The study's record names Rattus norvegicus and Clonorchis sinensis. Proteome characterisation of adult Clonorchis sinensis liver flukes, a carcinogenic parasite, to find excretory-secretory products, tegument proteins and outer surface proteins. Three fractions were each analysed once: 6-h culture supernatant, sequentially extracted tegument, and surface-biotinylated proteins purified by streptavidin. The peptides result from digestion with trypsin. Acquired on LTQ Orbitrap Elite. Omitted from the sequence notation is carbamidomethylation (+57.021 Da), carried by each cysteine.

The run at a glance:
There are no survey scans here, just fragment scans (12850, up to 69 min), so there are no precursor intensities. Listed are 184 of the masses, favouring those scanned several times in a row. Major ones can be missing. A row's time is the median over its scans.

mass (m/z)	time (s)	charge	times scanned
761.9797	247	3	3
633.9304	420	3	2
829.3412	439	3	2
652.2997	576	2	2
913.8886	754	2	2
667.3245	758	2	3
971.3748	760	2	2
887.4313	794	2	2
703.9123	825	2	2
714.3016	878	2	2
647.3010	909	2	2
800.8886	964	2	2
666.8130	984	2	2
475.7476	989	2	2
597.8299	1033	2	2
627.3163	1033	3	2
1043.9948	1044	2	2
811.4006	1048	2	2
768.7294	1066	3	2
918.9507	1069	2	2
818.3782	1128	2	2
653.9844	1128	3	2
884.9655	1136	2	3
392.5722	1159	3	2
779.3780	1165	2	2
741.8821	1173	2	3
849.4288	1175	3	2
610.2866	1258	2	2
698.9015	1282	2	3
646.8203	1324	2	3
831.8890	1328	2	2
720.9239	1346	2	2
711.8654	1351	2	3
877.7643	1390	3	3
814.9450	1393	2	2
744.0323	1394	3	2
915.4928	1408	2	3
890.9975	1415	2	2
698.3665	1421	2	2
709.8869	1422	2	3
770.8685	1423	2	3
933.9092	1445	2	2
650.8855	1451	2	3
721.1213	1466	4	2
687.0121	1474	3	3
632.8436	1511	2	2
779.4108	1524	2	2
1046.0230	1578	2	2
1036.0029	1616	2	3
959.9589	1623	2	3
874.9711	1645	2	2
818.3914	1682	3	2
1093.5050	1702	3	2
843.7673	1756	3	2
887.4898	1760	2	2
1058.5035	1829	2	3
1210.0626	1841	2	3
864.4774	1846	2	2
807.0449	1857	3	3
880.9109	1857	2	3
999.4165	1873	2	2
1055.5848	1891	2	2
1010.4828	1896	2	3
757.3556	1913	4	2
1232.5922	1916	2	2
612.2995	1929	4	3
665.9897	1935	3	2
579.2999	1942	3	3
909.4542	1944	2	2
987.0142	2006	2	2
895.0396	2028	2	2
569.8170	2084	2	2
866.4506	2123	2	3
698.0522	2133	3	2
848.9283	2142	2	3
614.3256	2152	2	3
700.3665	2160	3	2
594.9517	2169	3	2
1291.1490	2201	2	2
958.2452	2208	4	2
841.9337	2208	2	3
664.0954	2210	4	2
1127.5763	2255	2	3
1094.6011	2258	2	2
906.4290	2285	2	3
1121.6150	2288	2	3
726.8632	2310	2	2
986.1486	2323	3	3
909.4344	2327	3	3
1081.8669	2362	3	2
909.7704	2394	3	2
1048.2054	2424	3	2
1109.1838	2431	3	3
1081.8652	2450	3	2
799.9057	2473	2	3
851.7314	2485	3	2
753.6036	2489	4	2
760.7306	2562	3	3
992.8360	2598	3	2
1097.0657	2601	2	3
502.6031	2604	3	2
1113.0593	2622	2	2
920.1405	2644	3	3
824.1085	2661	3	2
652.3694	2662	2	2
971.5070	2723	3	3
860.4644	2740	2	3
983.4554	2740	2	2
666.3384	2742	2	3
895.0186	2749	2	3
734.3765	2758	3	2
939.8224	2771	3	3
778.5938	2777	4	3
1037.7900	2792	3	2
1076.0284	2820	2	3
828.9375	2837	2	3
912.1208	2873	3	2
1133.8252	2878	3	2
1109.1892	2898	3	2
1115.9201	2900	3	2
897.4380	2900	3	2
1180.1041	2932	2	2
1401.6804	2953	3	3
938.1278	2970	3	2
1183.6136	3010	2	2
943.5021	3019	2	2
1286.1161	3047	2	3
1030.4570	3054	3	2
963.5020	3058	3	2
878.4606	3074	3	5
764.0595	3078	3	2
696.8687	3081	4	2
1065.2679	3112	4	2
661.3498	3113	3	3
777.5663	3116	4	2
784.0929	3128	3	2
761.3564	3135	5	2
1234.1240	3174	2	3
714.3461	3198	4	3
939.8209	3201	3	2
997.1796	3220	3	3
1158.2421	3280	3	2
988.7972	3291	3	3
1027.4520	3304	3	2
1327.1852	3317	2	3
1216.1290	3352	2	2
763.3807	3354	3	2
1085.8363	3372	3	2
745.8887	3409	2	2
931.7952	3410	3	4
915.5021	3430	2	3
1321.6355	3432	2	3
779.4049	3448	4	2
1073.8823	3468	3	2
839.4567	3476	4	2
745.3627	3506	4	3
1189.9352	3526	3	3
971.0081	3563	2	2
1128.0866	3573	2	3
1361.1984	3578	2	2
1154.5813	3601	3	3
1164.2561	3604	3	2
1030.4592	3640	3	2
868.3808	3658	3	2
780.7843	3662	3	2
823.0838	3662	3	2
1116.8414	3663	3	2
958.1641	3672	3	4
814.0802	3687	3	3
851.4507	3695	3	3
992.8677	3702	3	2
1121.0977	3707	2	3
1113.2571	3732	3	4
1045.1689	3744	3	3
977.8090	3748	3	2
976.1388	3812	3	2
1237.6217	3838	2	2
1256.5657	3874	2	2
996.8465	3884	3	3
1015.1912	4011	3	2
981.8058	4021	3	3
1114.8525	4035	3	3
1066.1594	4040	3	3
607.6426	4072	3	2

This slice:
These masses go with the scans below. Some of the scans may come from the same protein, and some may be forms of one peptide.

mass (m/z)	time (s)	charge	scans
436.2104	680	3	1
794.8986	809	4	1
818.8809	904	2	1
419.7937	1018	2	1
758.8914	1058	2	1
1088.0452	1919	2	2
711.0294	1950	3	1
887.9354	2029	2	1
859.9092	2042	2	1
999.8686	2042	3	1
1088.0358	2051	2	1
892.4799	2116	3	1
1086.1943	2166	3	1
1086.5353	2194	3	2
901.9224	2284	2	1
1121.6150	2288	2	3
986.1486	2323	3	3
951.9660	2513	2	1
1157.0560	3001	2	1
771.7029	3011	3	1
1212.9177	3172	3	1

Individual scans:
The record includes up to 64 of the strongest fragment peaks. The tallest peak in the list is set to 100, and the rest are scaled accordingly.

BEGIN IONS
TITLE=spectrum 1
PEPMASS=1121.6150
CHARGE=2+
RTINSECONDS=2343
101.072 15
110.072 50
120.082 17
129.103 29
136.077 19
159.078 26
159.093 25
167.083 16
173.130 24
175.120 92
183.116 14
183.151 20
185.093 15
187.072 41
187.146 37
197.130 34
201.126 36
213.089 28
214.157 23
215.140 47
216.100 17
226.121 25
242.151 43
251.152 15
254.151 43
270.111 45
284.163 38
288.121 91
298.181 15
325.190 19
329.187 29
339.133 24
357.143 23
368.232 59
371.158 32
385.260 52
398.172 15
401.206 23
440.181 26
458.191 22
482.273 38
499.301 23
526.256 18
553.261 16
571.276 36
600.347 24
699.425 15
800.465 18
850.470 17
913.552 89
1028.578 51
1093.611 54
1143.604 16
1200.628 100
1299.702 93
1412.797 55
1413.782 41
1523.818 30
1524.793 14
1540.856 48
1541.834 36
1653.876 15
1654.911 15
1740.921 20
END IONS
Peptide call: LTGETSIQIVGDDLTVTNPIR (confidence 99%)
Matched peaks:
101.072,immonium Q
159.078,int TG
173.130,int SI-CO
175.120,y1
183.116,int SI-H2O
187.072,int GE
187.146,a2
197.130,b2-H2O
201.126,int SI
214.157,int IQ-CO
215.140,b2
216.100,int TN
242.151,int IQ
254.151,b3-H2O
270.111,int TGE-H2O
288.121,int TGE
325.190,int NPI
368.232,y3-NH3
385.260,y3
401.206,b4
482.273,y4-NH3
499.301,y4
571.276,b6-H2O
600.347,y5
699.425,y6
800.465,y7
913.552,y8
1028.578,y9
1143.604,y10
1200.628,y11
1299.702,y12
1412.797,y13
1523.818,y14-NH3
1540.856,y14

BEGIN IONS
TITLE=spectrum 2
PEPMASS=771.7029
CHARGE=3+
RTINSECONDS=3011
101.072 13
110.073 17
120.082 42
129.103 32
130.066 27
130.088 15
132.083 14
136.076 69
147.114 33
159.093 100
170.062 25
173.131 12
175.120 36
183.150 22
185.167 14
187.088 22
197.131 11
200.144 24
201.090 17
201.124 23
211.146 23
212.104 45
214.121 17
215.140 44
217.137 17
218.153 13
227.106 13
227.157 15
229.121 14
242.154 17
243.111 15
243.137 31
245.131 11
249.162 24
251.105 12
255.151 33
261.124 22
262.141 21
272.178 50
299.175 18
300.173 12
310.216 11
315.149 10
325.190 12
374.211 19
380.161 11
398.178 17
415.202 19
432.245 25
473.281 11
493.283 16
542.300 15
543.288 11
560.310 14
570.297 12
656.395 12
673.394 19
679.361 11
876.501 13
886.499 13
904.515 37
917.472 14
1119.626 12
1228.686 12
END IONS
Peptide call: YPIVSIEDPFDQDDWGAFAK (confidence 99%)
Matched peaks:
101.072,immonium Q
120.082,immonium F
129.103,y1-H2O
130.088,y1-NH3
136.076,immonium Y
147.114,y1
159.093,immonium W
201.124,y2-NH3
218.153,y2
243.111,b2-H2O
261.124,b2
310.216,int PIV
315.149,int WGA
374.211,b3
473.281,b4
493.283,y5
542.300,b5-H2O
560.310,b5
673.394,b6
679.361,y6
917.472,b8

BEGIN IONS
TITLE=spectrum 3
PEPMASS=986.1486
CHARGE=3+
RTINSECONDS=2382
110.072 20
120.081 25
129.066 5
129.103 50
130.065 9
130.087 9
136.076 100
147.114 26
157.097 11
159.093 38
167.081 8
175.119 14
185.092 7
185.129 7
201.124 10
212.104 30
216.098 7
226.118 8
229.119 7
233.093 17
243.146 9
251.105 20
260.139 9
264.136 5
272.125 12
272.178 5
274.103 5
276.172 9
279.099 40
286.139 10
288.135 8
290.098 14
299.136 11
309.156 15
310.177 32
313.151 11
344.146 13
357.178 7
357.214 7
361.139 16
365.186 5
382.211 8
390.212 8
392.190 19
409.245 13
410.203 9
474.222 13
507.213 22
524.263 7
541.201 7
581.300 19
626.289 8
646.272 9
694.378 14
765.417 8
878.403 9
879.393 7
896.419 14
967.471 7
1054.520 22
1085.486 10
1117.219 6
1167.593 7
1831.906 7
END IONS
Peptide call: YDLDFKNPNSPPNTWISSDALGDVYK (confidence 99%)
Matched peaks:
120.081,immonium F
129.103,y1-H2O
130.087,y1-NH3
136.076,immonium Y
147.114,y1
157.097,int SP-CO
159.093,immonium W
167.081,int SP-H2O
185.092,int SP
185.129,int AL
201.124,int IS
212.104,int NP
216.098,int NT
229.119,int DL
243.146,int KN
251.105,a2
260.139,int TW-CO
272.125,int GDV
274.103,int SDA
276.172,int FK
279.099,b2
286.139,int LGD
288.135,int TW
290.098,int SSD
299.136,int PNS
309.156,int PPN
310.177,y2
313.151,int PNT
344.146,int DLD
357.178,int DALG
361.139,int SSDA
390.212,int FKN
409.245,y3
410.203,int PPNT
507.213,b4
581.300,y5
694.378,y6
765.417,y7
878.403,b7-H2O
879.393,b7-NH3
896.419,b7
967.471,y9
1054.520,y10
1167.593,y11
1831.906,y17-H2O

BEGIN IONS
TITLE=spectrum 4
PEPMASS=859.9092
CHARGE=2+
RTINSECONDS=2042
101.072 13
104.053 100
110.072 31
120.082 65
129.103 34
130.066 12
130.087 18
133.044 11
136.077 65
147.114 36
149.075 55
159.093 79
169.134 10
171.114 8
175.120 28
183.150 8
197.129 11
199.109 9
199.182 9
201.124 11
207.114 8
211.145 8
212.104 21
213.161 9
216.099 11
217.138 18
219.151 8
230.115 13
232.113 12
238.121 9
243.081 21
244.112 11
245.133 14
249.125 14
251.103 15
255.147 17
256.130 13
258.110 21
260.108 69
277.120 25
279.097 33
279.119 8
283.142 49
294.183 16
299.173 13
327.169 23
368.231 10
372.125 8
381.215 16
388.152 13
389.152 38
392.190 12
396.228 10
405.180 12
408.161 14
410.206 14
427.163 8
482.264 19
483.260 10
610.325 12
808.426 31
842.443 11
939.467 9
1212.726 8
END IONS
Peptide call: MQEFMIMPTGATSFK (confidence 99%)
Matched peaks:
101.072,immonium Q
104.053,immonium M
120.082,immonium F
129.103,y1-H2O
130.087,y1-NH3
147.114,y1
212.104,int TGA-H2O
230.115,int TGA
232.113,a2
238.121,int PTG-H2O
243.081,b2-NH3
256.130,int PTG
260.108,b2
294.183,y2
327.169,int PTGA
372.125,b3-NH3
381.215,y3
389.152,b3
405.180,int QEF
408.161,int EFM
482.264,y4
610.325,y6
808.426,y8
939.467,y9

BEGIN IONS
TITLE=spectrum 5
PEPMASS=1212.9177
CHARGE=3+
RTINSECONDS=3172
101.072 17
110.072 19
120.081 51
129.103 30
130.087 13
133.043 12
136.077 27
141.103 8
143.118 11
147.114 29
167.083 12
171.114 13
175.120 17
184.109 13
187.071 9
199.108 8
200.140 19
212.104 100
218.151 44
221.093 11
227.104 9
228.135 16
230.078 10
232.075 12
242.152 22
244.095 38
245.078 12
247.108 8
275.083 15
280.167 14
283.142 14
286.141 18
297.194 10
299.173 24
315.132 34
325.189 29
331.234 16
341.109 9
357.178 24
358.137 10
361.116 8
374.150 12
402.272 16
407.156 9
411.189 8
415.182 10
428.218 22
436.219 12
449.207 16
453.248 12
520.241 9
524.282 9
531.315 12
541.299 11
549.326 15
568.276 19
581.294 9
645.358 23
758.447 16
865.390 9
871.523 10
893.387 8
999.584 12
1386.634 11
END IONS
Peptide call: YGLDACNVGDEGGFAPNIQDNMEGLQLLNEAIAK (confidence 90%)
Matched peaks:
101.072,immonium Q
120.081,immonium F
129.103,y1-H2O
130.087,y1-NH3
133.043,immonium C(cam)
136.077,immonium Y
147.114,y1
200.140,y2-H2O
218.151,y2
221.093,b2
244.095,int EGG
283.142,int APN
286.141,int GLD
299.173,int GLQ
315.132,int NEA
325.189,int PNI
331.234,y3
357.178,int IQD
358.137,int QDN
361.116,int DNM
374.150,int CNV
402.272,y4
428.218,int EGLQ
449.207,b4
453.248,int PNIQ
520.241,b5
531.315,y5
568.276,int PNIQD
645.358,y6
758.447,y7
865.390,a8
871.523,y8
893.387,b8
999.584,y9

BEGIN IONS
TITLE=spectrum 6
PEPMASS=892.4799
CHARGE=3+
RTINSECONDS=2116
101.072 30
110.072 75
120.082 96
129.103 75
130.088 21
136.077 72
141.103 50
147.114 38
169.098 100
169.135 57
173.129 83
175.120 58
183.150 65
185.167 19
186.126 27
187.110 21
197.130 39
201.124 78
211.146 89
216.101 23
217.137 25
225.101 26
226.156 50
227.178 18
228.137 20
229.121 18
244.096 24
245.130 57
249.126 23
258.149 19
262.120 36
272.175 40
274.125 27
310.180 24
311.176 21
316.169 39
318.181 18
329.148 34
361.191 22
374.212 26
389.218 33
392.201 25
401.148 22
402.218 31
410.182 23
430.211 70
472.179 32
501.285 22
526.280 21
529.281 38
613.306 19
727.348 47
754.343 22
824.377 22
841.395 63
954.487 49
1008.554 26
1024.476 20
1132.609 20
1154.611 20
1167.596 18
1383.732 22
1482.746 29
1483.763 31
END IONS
Peptide call: SLAGNNDVILPVPAFNVINGGSHAGNK (confidence 90%)
Matched peaks:
110.072,immonium H
120.082,immonium F
129.103,y1-H2O
130.088,y1-NH3
147.114,y1
173.129,a2
201.124,b2
311.176,b4-H2O
316.169,int PAF
318.181,y3
329.148,int NDV
361.191,int FNV
389.218,y4
401.148,int GNND
430.211,int PAFN
526.280,y5
529.281,int PAFNV
613.306,y6
727.348,y8
754.343,b8-NH3
824.377,y9-NH3
841.395,y9
954.487,y10
1167.596,y12
1482.746,y15

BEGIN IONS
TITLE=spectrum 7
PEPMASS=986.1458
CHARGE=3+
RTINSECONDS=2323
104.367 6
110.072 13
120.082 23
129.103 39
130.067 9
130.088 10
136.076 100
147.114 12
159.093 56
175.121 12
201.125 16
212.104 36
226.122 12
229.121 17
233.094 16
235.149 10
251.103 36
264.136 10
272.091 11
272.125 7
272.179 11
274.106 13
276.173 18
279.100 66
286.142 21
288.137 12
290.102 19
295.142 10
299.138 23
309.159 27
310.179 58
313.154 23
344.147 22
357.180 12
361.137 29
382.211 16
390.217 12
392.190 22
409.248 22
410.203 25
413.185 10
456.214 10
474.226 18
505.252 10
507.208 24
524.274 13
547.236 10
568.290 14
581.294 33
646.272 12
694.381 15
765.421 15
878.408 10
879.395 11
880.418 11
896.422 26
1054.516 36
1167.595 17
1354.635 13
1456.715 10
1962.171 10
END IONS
Same precursor as scan 3. Recurring here: scan 3's y1, y2, y3, y5, y6, y7, y10 and y11.
Peptide call: YDLDFKNPNSPPNTWISSDALGDVYK (confidence 90%)
Matched peaks:
120.082,immonium F
129.103,y1-H2O
130.088,y1-NH3
136.076,immonium Y
147.114,y1
159.093,immonium W
201.125,int IS
212.104,int NP
229.121,int DL
251.103,a2
272.091,int SSD-H2O
272.125,int GDV
274.106,int SDA
276.173,int FK
279.100,b2
286.142,int LGD
288.137,int TW
290.102,int SSD
295.142,int PNT-H2O
299.138,int PNS
309.159,int PPN
310.179,y2
313.154,int PNT
344.147,int DLD
357.180,int DALG
361.137,int SSDA
390.217,int FKN
392.190,b3
409.248,y3
507.208,b4
524.274,y4
581.294,y5
694.381,y6
765.421,y7
878.408,b7-H2O
879.395,b7-NH3
896.422,b7
1054.516,y10
1167.595,y11

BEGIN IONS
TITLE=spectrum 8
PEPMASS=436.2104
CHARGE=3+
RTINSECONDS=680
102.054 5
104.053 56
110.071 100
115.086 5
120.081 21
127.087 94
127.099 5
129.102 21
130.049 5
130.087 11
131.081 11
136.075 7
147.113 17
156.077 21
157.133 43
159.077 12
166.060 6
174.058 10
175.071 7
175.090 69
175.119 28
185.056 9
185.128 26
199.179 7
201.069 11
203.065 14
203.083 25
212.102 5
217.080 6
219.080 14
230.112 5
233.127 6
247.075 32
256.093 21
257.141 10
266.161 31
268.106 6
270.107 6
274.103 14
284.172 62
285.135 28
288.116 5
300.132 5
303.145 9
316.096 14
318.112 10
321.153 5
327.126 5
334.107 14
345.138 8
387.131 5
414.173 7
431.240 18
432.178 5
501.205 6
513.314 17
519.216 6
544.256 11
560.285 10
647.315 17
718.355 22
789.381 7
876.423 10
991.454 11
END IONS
Peptide call: IAMDSAASEFHK (confidence 99%)
Matched peaks:
102.054,immonium E
104.053,immonium M
110.071,immonium H
120.081,immonium F
129.102,y1-H2O
130.087,y1-NH3
147.113,y1
157.133,a2
185.128,b2
212.102,int SAA-H2O
230.112,int SAA
256.093,int DSA-H2O
266.161,y2-H2O
274.103,int DSA
284.172,y2
316.096,int MDS-H2O
318.112,int AMD
334.107,int MDS
345.138,int DSAA
431.240,y3
560.285,y4
647.315,y5
718.355,y6
789.381,y7
876.423,y8
991.454,y9

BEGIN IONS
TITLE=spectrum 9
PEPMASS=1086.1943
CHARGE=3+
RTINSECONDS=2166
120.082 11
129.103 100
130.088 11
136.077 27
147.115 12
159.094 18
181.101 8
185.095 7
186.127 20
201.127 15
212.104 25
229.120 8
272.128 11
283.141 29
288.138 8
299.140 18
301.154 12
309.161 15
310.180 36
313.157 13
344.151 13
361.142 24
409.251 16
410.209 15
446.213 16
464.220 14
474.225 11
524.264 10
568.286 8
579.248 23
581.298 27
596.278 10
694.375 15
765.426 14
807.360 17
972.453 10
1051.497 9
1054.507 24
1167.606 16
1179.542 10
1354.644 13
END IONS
Relative to scan 3, the neutral mass is about 300.14 Da heavier. Recurring here: that scan's y1, y2, y3, y5, y6, y7, y10 and y11. Moved by the same mass: that scan's b2 to 579.248 (b5 here), b4 to 807.360 (b7 here).
Peptide call: DGKYDLDFKNPNSPPNTWISSDALGDVYK (confidence 90%)
Matched peaks:
120.082,immonium F
129.103,y1-H2O
130.088,y1-NH3
136.077,immonium Y
147.115,y1
159.094,immonium W
185.095,int SP
186.127,int GK
201.127,int IS
212.104,int NP
229.120,int DL
272.128,int GDV
283.141,b3-H2O
288.138,int TW
299.140,int PNS
301.154,b3
309.161,int PPN
310.180,y2
313.157,int PNT
344.151,int DLD
361.142,int SSDA
409.251,y3
410.209,int PPNT
446.213,b4-H2O
464.220,b4
579.248,b5
581.298,y5
694.375,y6
765.426,y7
807.360,b7
1054.507,y10
1167.606,y11
1179.542,b10-NH3

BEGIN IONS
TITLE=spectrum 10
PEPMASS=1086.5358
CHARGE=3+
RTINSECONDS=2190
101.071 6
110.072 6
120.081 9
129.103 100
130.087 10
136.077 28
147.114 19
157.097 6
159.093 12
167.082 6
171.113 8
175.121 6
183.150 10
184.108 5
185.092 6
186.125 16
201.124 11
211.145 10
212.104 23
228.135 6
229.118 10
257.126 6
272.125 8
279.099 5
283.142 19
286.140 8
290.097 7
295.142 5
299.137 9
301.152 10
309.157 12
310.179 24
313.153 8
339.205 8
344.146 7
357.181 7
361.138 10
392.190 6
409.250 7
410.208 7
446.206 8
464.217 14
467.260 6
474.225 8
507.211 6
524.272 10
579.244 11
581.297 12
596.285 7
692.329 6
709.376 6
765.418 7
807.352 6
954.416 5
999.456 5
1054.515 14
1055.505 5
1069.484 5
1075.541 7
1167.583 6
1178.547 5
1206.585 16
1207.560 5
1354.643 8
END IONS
Peptide call: DGKYDLDFKNPNSPPNTWISSDALGDVYK selected as M+1 (confidence 75%); else DGKYDLDFKNPN[Deamidated]SPPNTWISSDALGDVYK (confidence 10%); else DGKYDLDFKNPNSPPN[Deamidated]TWISSDALGDVYK (confidence 10%)
A deamidated peptide is hard to tell from a heavier isotope of the unmodified one.
Matched peaks (top candidate):
120.081,immonium F
129.103,y1-H2O
130.087,y1-NH3
136.077,immonium Y
147.114,y1
159.093,immonium W
272.125,int GDV
283.142,b3-H2O
286.140,int LGD
290.097,int SSD
295.142,int PNT-H2O
299.137,int PNS
301.152,b3
309.157,int PPN
310.179,y2
313.153,int PNT
344.146,int DLD
357.181,int DALG
361.138,int SSDA
409.250,y3
410.208,int PPNT
446.206,b4-H2O
464.217,b4
507.211,int YDLD
524.272,y4
579.244,b5
581.297,y5
596.285,int PPNTW
692.329,b6
709.376,int PPNTWI
765.418,y7
807.352,b7
954.416,b8
1054.515,y10
1167.583,y11
1178.547,b10-H2O

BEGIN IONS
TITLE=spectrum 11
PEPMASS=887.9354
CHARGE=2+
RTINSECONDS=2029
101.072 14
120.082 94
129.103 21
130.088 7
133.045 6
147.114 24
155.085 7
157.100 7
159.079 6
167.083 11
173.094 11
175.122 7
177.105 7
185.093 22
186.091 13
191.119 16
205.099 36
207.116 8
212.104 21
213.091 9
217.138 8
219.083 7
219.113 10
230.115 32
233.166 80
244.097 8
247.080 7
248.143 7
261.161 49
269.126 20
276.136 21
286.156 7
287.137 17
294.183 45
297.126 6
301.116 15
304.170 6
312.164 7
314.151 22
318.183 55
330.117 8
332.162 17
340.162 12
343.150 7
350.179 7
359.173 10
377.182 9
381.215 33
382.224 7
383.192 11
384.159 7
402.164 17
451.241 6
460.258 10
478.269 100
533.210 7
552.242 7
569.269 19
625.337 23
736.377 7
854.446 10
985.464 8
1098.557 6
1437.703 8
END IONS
Peptide call: IFGATGQDMTQFPSFK (confidence 99%)
Matched peaks:
101.072,immonium Q
120.082,immonium F
129.103,y1-H2O
130.088,y1-NH3
147.114,y1
157.100,int PS-CO
159.079,int TG
167.083,int PS-H2O
173.094,int AT
185.093,int PS
205.099,int FG
212.104,int TQ-H2O
230.115,int TQ
233.166,a2
244.097,int QD
261.161,b2
269.126,int TGQ-H2O
276.136,int QF
287.137,int TGQ
294.183,y2
301.116,int GQD
314.151,int FPS-H2O
318.183,b3
332.162,int FPS
359.173,int TQF-H2O
377.182,int TQF
381.215,y3
402.164,int TGQD
460.258,y4-H2O
478.269,y4
625.337,y5
736.377,y6-NH3
854.446,y7

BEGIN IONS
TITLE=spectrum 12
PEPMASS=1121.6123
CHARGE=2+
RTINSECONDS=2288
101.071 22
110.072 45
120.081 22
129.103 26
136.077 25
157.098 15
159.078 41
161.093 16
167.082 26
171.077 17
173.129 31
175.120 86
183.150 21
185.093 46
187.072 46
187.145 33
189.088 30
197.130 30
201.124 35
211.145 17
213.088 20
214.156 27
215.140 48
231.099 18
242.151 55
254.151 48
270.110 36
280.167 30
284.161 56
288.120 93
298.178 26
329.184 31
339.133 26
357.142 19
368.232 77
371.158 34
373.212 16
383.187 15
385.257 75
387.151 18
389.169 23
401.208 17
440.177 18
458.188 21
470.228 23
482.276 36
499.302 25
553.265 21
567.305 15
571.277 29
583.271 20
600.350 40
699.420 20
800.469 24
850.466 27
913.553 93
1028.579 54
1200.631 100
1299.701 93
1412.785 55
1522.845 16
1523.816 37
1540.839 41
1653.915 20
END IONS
Same precursor as scan 1. Shared peaks include that scan's y6, y7, y8, y9, y11, y12, y13 and y14.
Peptide call: LTGETSIQIVGDDLTVTNPIR (confidence 99%)
Matched peaks:
101.071,immonium Q
129.103,int VG-CO
157.098,int VG
159.078,int TG
161.093,int TS-CO
171.077,int TS-H2O
173.129,int SI-CO
175.120,y1
183.150,int PI-CO
187.072,int GE
187.145,a2
189.088,int TS
197.130,b2-H2O
201.124,int SI
211.145,int PI
213.088,int ET-H2O
214.156,int IQ-CO
215.140,b2
231.099,int ET
242.151,int IQ
254.151,b3-H2O
270.110,int TGE-H2O
288.120,int TGE
329.184,int SIQ
368.232,y3-NH3
373.212,a4
385.257,y3
387.151,int VGDD
389.169,int TGET
401.208,b4
482.276,y4-NH3
499.302,y4
571.277,b6-H2O
600.350,y5
699.420,y6
800.469,y7
913.553,y8
1028.579,y9
1200.631,y11
1299.701,y12
1412.785,y13
1522.845,y14-H2O
1523.816,y14-NH3
1540.839,y14
1653.915,y15

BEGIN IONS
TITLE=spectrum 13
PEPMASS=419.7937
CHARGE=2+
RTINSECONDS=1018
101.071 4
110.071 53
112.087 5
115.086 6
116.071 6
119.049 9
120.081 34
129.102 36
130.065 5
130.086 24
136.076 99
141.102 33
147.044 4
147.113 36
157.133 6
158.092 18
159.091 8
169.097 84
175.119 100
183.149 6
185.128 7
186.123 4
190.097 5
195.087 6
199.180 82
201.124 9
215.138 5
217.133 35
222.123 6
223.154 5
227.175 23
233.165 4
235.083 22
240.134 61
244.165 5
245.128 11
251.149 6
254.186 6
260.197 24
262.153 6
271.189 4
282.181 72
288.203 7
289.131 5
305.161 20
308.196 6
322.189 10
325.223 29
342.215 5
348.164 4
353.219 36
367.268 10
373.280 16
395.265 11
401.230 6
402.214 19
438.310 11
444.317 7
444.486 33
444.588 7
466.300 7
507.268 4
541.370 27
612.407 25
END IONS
Peptide call: IIAPALLK (confidence 99%)
Matched peaks:
129.102,y1-H2O
130.086,y1-NH3
147.113,y1
199.180,a2
227.175,b2
240.134,int APA
260.197,y2
271.189,y5 2+
282.181,int IAP
353.219,int IAPA
367.268,a4
373.280,y3
395.265,b4
438.310,a5
444.317,y4
466.300,b5
541.370,y5
612.407,y6

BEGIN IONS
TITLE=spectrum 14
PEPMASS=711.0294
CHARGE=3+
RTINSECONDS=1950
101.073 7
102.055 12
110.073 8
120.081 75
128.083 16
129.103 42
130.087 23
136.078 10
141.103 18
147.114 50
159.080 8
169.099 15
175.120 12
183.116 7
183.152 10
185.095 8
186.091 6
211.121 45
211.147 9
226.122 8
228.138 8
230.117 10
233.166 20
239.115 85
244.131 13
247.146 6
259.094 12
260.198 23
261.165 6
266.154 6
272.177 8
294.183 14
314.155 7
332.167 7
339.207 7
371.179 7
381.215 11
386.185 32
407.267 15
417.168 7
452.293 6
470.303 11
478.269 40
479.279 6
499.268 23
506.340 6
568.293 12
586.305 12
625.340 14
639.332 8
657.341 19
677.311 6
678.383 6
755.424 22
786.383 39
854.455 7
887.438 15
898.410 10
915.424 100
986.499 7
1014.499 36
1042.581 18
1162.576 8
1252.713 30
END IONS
Relative to scan 11, this peptide measures about 356.21 Da heavier. Shared peaks include scan 11's y1, y2, y3, y4, y5 and y7.
Peptide call: IDKIFGATGQDMTQFPSFK (confidence 90%)
Matched peaks:
101.073,immonium Q
120.081,immonium F
129.103,y1-H2O
130.087,y1-NH3
147.114,y1
230.117,int GAT
294.183,y2
339.207,b3-H2O
381.215,y3
452.293,b4-H2O
470.303,b4
478.269,y4
625.340,y5
854.455,y7

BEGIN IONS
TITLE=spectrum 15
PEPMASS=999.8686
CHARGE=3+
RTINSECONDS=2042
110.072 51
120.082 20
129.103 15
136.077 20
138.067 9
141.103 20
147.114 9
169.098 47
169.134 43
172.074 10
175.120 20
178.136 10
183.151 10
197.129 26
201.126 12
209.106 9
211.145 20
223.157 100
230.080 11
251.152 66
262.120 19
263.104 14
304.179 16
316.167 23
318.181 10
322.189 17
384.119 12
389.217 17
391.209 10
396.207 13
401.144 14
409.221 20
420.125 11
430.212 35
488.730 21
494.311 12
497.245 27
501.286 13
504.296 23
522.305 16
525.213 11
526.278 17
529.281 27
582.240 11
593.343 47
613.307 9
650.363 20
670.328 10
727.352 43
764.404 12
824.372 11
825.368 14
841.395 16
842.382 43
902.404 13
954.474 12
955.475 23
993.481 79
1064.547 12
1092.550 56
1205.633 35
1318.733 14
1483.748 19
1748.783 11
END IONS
Compared with scan 6, the neutral mass is about 322.17 Da heavier. Shared peaks include scan 6's y1, y3, y4, y5, y6 and y8.
Peptide call: HIASLAGNNDVILPVPAFNVIN[Deamidated]GGSHAGNK (confidence 80%); else HIASLAGNNDVILPVPAFN[Deamidated]VINGGSHAGNK (confidence 10%)
Localization is not certain.
Matched peaks (top candidate):
110.072,immonium H
120.082,immonium F
129.103,y1-H2O
141.103,int PA-CO
147.114,y1
169.098,int PA
169.134,int PV-CO
172.074,int GN
183.151,int LP-CO
197.129,int PV
201.126,int SL
209.106,int HA
211.145,int LP
223.157,a2
230.080,int ND
251.152,b2
262.120,int FN
304.179,b3-H2O
316.167,int PAF
318.181,y3
322.189,b3
389.217,y4
391.209,b4-H2O
401.144,int GNND
409.221,b4
430.212,int PAFN
488.730,b10-NH3 2+
494.311,a5
497.245,b10 2+
504.296,b5-H2O
522.305,b5
526.278,y5
529.281,int PAFNV
593.343,b6
613.307,y6
650.363,b7
670.328,y7
727.352,y8
764.404,b8
824.372,y9-H2O
842.382,y9
955.475,y10
993.481,b10
1092.550,b11
1205.633,b12
1318.733,b13
1483.748,y15

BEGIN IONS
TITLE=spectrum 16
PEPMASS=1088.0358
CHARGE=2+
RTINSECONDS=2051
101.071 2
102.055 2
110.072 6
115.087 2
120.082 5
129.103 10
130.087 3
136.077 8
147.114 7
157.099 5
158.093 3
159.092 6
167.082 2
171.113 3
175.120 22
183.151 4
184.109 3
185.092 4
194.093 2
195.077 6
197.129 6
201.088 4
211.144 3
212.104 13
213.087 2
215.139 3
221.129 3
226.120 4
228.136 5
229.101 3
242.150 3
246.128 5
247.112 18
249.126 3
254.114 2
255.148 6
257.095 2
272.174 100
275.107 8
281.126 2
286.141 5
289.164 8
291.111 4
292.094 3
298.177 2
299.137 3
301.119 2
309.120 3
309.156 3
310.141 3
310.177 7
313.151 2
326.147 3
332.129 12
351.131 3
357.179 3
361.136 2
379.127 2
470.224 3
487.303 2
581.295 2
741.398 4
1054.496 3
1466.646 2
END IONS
Against scan 7, this peptide measures about 781.36 Da lighter. Shared peaks include scan 7's y1, y2, y5 and y10.
Peptide call: NPNSPPNTWISSDALGDVYK (confidence 90%)
Matched peaks:
129.103,y1-H2O
130.087,y1-NH3
136.077,immonium Y
147.114,y1
159.092,immonium W
184.109,a2
194.093,b2-H2O
195.077,b2-NH3
212.104,b2
309.120,b3-NH3
310.177,y2
326.147,b3
581.295,y5
1054.496,y10

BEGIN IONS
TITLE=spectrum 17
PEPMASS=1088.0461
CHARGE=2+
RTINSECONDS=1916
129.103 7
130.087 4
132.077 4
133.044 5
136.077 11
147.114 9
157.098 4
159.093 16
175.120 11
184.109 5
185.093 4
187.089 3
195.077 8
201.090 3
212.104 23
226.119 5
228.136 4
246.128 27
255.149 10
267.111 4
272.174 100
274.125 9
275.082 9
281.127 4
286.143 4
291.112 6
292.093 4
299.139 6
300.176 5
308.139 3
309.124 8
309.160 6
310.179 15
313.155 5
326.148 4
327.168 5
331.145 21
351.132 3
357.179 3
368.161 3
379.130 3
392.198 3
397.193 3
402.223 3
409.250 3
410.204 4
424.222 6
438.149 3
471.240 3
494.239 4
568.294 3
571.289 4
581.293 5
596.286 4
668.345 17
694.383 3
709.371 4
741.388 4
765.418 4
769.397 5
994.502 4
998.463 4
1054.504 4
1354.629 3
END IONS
Same precursor as scan 16, but 2 min earlier. Shared peaks include that scan's b2, b3, y1, y2, y5 and y10.
Peptide call: NPNSPPNTWISSDALGDVYK (confidence 90%)
Matched peaks:
129.103,y1-H2O
130.087,y1-NH3
136.077,immonium Y
147.114,y1
159.093,immonium W
184.109,a2
195.077,b2-NH3
212.104,b2
281.127,int PNS-H2O
286.143,int LGD
299.139,int PNS
308.139,b3-H2O
309.124,b3-NH3
309.160,int PPN
310.179,y2
313.155,int PNT
326.148,b3
357.179,int DALG
409.250,y3
410.204,int PPNT
581.293,y5
596.286,int PPNTW
668.345,y12-H2O 2+
694.383,y6
709.371,int PPNTWI
765.418,y7
1054.504,y10

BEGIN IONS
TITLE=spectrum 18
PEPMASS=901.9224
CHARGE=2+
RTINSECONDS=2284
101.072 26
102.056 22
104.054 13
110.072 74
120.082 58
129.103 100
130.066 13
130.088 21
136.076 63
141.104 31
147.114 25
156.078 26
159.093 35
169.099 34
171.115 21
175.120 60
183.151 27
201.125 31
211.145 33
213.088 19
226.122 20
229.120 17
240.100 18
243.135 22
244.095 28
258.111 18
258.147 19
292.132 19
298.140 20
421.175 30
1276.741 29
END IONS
Peptide call: no peptide assigned

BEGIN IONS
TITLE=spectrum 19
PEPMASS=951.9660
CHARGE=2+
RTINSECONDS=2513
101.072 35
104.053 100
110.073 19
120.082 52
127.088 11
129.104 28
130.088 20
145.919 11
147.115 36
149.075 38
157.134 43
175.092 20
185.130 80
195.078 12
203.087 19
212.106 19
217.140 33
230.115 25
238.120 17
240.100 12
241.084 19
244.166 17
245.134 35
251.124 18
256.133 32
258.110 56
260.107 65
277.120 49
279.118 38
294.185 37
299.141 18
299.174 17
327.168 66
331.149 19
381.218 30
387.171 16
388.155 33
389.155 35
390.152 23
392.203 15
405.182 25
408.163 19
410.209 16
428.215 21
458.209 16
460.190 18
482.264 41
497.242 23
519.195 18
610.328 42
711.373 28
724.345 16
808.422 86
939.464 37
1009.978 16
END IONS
Relative to scan 4, this peptide measures about 184.11 Da heavier. The peaks in common include that scan's y1, y2, y3, y4, y6, y8 and y9.
Peptide call: LAMQEFMIMPTGATSFK (confidence 99%)
Matched peaks:
101.072,immonium Q
104.053,immonium M
120.082,immonium F
129.104,y1-H2O
130.088,y1-NH3
147.115,y1
157.134,a2
185.130,b2
212.106,int TGA-H2O
230.115,int TGA
238.120,int PTG-H2O
256.133,int PTG
294.185,y2
327.168,int PTGA
331.149,int AMQ
381.218,y3
387.171,int MPTG
389.155,int MQE
390.152,int EFM-H2O
392.203,int FMI
405.182,int QEF
408.163,int EFM
428.215,int PTGAT
460.190,int AMQE
482.264,y4
610.328,y6
711.373,y7
808.422,y8
939.464,y9

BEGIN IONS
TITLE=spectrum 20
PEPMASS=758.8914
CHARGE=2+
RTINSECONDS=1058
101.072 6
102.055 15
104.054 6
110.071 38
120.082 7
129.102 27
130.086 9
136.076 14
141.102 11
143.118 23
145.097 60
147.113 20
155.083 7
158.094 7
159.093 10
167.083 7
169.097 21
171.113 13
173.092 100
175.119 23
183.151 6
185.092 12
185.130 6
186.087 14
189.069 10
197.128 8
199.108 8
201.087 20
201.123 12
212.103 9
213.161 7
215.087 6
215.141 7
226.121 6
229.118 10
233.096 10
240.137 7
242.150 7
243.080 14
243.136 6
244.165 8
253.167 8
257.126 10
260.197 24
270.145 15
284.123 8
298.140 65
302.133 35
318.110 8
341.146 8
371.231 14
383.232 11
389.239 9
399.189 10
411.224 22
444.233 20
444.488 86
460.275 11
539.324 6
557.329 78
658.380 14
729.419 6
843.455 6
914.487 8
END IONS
Peptide call: TAEMGLANATPAELK (confidence 99%)
Matched peaks:
102.055,immonium E
104.054,immonium M
129.102,y1-H2O
130.086,y1-NH3
145.097,a2
147.113,y1
155.083,b2-H2O
173.092,b2
242.150,int GLA
257.126,int ANA
260.197,y2
270.145,int ATP
284.123,b3-H2O
298.140,int PAE
302.133,b3
318.110,int EMG
371.231,y3-H2O
389.239,y3
399.189,int TPAE
411.224,int PAEL
460.275,y4
539.324,y5-H2O
557.329,y5
658.380,y6
729.419,y7
843.455,y8
914.487,y9

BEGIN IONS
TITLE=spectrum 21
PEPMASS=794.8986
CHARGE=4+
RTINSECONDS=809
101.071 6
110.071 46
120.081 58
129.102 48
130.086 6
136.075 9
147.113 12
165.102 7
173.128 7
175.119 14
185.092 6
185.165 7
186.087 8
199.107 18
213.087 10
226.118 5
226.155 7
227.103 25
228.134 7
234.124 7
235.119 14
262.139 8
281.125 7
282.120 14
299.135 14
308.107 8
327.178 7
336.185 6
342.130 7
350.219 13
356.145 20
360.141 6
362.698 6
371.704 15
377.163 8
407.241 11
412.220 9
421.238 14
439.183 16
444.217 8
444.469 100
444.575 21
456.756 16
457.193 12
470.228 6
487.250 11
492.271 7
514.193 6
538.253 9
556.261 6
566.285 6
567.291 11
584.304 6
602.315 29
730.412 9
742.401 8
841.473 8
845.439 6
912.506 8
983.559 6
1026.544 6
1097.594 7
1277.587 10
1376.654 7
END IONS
Peptide call: LVHPHSAVAANFPEETVVSETDDKPKDDK selected as M+1 (confidence 85%); else LVHPHSAVAAN[Deamidated]FPEETVVSETDDKPKDDK (confidence 15%)
A deamidated peptide is hard to tell from a heavier isotope of the unmodified one.
Matched peaks (top candidate):
110.071,immonium H
120.081,immonium F
129.102,y1-H2O
130.086,y1-NH3
147.113,y1
185.165,a2
186.087,int AN
199.107,int PE-CO
226.155,int KP
227.103,int PE
235.119,int HP
262.139,y2
327.178,b6-H2O 2+
336.185,b6 2+
350.219,b3
356.145,int PEE
360.141,y3-NH3
362.698,b7-H2O 2+
371.704,b7 2+
377.163,y3
421.238,b8 2+
456.756,b9 2+
457.193,int PEET
487.250,y4-H2O
492.271,b10 2+
556.261,int PEETV
584.304,y5-H2O
602.315,y5
730.412,y6
742.401,b7
841.473,b8
845.439,y7
912.506,b9
1097.594,b11
1277.587,y11
1376.654,y12

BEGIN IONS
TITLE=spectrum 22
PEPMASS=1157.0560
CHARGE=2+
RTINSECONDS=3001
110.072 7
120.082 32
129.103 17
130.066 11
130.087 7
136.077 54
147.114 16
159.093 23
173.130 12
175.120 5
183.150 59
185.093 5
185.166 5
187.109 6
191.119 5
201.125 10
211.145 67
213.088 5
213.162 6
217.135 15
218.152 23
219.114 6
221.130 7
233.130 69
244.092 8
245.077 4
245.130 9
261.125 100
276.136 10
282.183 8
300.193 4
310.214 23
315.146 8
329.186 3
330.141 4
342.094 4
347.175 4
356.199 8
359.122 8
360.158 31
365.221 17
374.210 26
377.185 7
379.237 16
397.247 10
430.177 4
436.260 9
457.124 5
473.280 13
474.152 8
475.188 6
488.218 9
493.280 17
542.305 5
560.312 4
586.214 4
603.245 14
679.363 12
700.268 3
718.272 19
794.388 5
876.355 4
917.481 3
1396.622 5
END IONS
The same neutral mass as scan 2, at another charge and at about the same time. Shared peaks include that scan's b2, b3, b4, b5, y1, y2, y5 and y6.
Peptide call: YPIVSIEDPFDQDDWGAFAK (confidence 99%)
Matched peaks:
120.082,immonium F
129.103,y1-H2O
130.087,y1-NH3
136.077,immonium Y
147.114,y1
159.093,immonium W
183.150,int PI-CO
185.093,int DP-CO
185.166,int IV-CO
187.109,int VS
191.119,int AF-CO
201.125,y2-NH3
211.145,int PI
213.088,int DP
213.162,int IV
217.135,int PF-CO
218.152,y2
219.114,int AF
233.130,a2
245.077,int ED
245.130,int PF
261.125,b2
276.136,int GAF
282.183,int IVS-H2O
300.193,int IVS
310.214,int PIV
315.146,int WGA
347.175,int GAFA
356.199,b3-H2O
359.122,int DQD
360.158,int DPF
365.221,y3
374.210,b3
397.247,int PIVS
430.177,int DWGA
436.260,y4
473.280,b4
474.152,int DQDD
475.188,int DPFD
488.218,int PFDQ
493.280,y5
542.305,b5-H2O
560.312,b5
603.245,int PFDQD
679.363,y6
718.272,int PFDQDD
794.388,y7
1396.622,y12

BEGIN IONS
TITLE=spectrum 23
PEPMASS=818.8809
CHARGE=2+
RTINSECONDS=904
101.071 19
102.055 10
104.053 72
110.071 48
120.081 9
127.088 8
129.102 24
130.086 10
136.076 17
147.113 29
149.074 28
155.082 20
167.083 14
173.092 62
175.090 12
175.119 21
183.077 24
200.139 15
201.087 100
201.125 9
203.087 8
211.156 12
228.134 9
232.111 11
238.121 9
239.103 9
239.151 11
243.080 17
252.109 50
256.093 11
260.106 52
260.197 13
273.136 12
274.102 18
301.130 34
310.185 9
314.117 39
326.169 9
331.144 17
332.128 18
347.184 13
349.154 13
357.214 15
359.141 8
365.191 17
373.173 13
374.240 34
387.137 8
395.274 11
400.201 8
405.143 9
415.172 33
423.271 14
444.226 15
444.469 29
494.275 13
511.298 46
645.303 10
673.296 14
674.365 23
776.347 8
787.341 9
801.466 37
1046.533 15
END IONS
Peptide call: EAMQMGSEVYHNLK (confidence 99%)
Matched peaks:
101.071,immonium Q
102.055,a1
104.053,immonium M
110.071,immonium H
129.102,y1-H2O
130.086,y1-NH3
136.076,immonium Y
147.113,y1
173.092,a2
183.077,b2-H2O
200.139,int NL-CO
201.087,b2
228.134,int NL
232.111,int MQ-CO
252.109,int HN
256.093,int GSE-H2O
260.106,int MQ
260.197,y2
273.136,int YH-CO
274.102,int GSE
301.130,int YH
314.117,b3-H2O
331.144,int AMQ
332.128,b3
357.214,y3-NH3
365.191,int HNL
373.173,int GSEV
374.240,y3
405.143,int MGSE
415.172,int YHN
494.275,y4-NH3
511.298,y4
674.365,y5
1046.533,y9

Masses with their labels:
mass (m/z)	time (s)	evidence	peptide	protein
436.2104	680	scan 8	IAMDSAASEFHK	Enolase (A0A8T1M165)
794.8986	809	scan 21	LVHPHSAVAANFPEETVVSETDDKPKDDK selected as M+1	ATP synthase-coupling factor 6, mitochondrial (A0A8T1LWF7)
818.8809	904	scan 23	EAMQMGSEVYHNLK	Enolase (A0A8T1M165)
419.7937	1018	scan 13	IIAPALLK	Enolase (A0A8T1M165)
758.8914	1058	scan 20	TAEMGLANATPAELK	ATP synthase-coupling factor 6, mitochondrial (A0A8T1LWF7)
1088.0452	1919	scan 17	NPNSPPNTWISSDALGDVYK	Enolase (A0A8T1M165)
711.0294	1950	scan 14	IDKIFGATGQDMTQFPSFK	ATP synthase-coupling factor 6, mitochondrial (A0A8T1LWF7)
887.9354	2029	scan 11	IFGATGQDMTQFPSFK	ATP synthase-coupling factor 6, mitochondrial (A0A8T1LWF7)
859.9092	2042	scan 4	MQEFMIMPTGATSFK	Enolase (A0A8T1M165)
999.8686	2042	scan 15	HIASLAGNNDVILPVPAFNVIN[Deamidated]GGSHAGNK (site uncertain)	Enolase (A0A8T1M165)
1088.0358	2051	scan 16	NPNSPPNTWISSDALGDVYK	Enolase (A0A8T1M165)
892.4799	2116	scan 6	SLAGNNDVILPVPAFNVINGGSHAGNK	Enolase (A0A8T1M165)
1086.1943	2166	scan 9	DGKYDLDFKNPNSPPNTWISSDALGDVYK	Enolase (A0A8T1M165)
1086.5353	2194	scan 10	DGKYDLDFKNPNSPPNTWISSDALGDVYK selected as M+1 (uncertain)	Enolase (A0A8T1M165)
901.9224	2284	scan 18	unassigned	-
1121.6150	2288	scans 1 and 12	LTGETSIQIVGDDLTVTNPIR	Enolase (A0A8T1M165)
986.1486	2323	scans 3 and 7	YDLDFKNPNSPPNTWISSDALGDVYK	Enolase (A0A8T1M165)
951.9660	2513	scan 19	LAMQEFMIMPTGATSFK	Enolase (A0A8T1M165)
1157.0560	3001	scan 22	YPIVSIEDPFDQDDWGAFAK	Enolase (A0A8T1M165)
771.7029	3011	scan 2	YPIVSIEDPFDQDDWGAFAK	Enolase (A0A8T1M165)
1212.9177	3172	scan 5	YGLDACNVGDEGGFAPNIQDNMEGLQLLNEAIAK	Enolase (A0A8T1M165)

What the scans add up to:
- Scans 1, 2, 3, 4, 5, 6, 7, 8, 9, 10, 12, 13, 15, 16, 17, 19, 22 and 23: 13 peptides of Enolase (CSKR_100503, A0A8T1M165). These scans cover residues 71-78, 132-192, 199-232, 241-281 and 287-327 of its 431 residues.
- Scans 11, 14, 20 and 21: 4 peptides of ATP synthase-coupling factor 6, mitochondrial (CSKR_202229, A0A8T1LWF7). These scans cover residues 49-63, 72-90 and 96-124 of its 129 residues.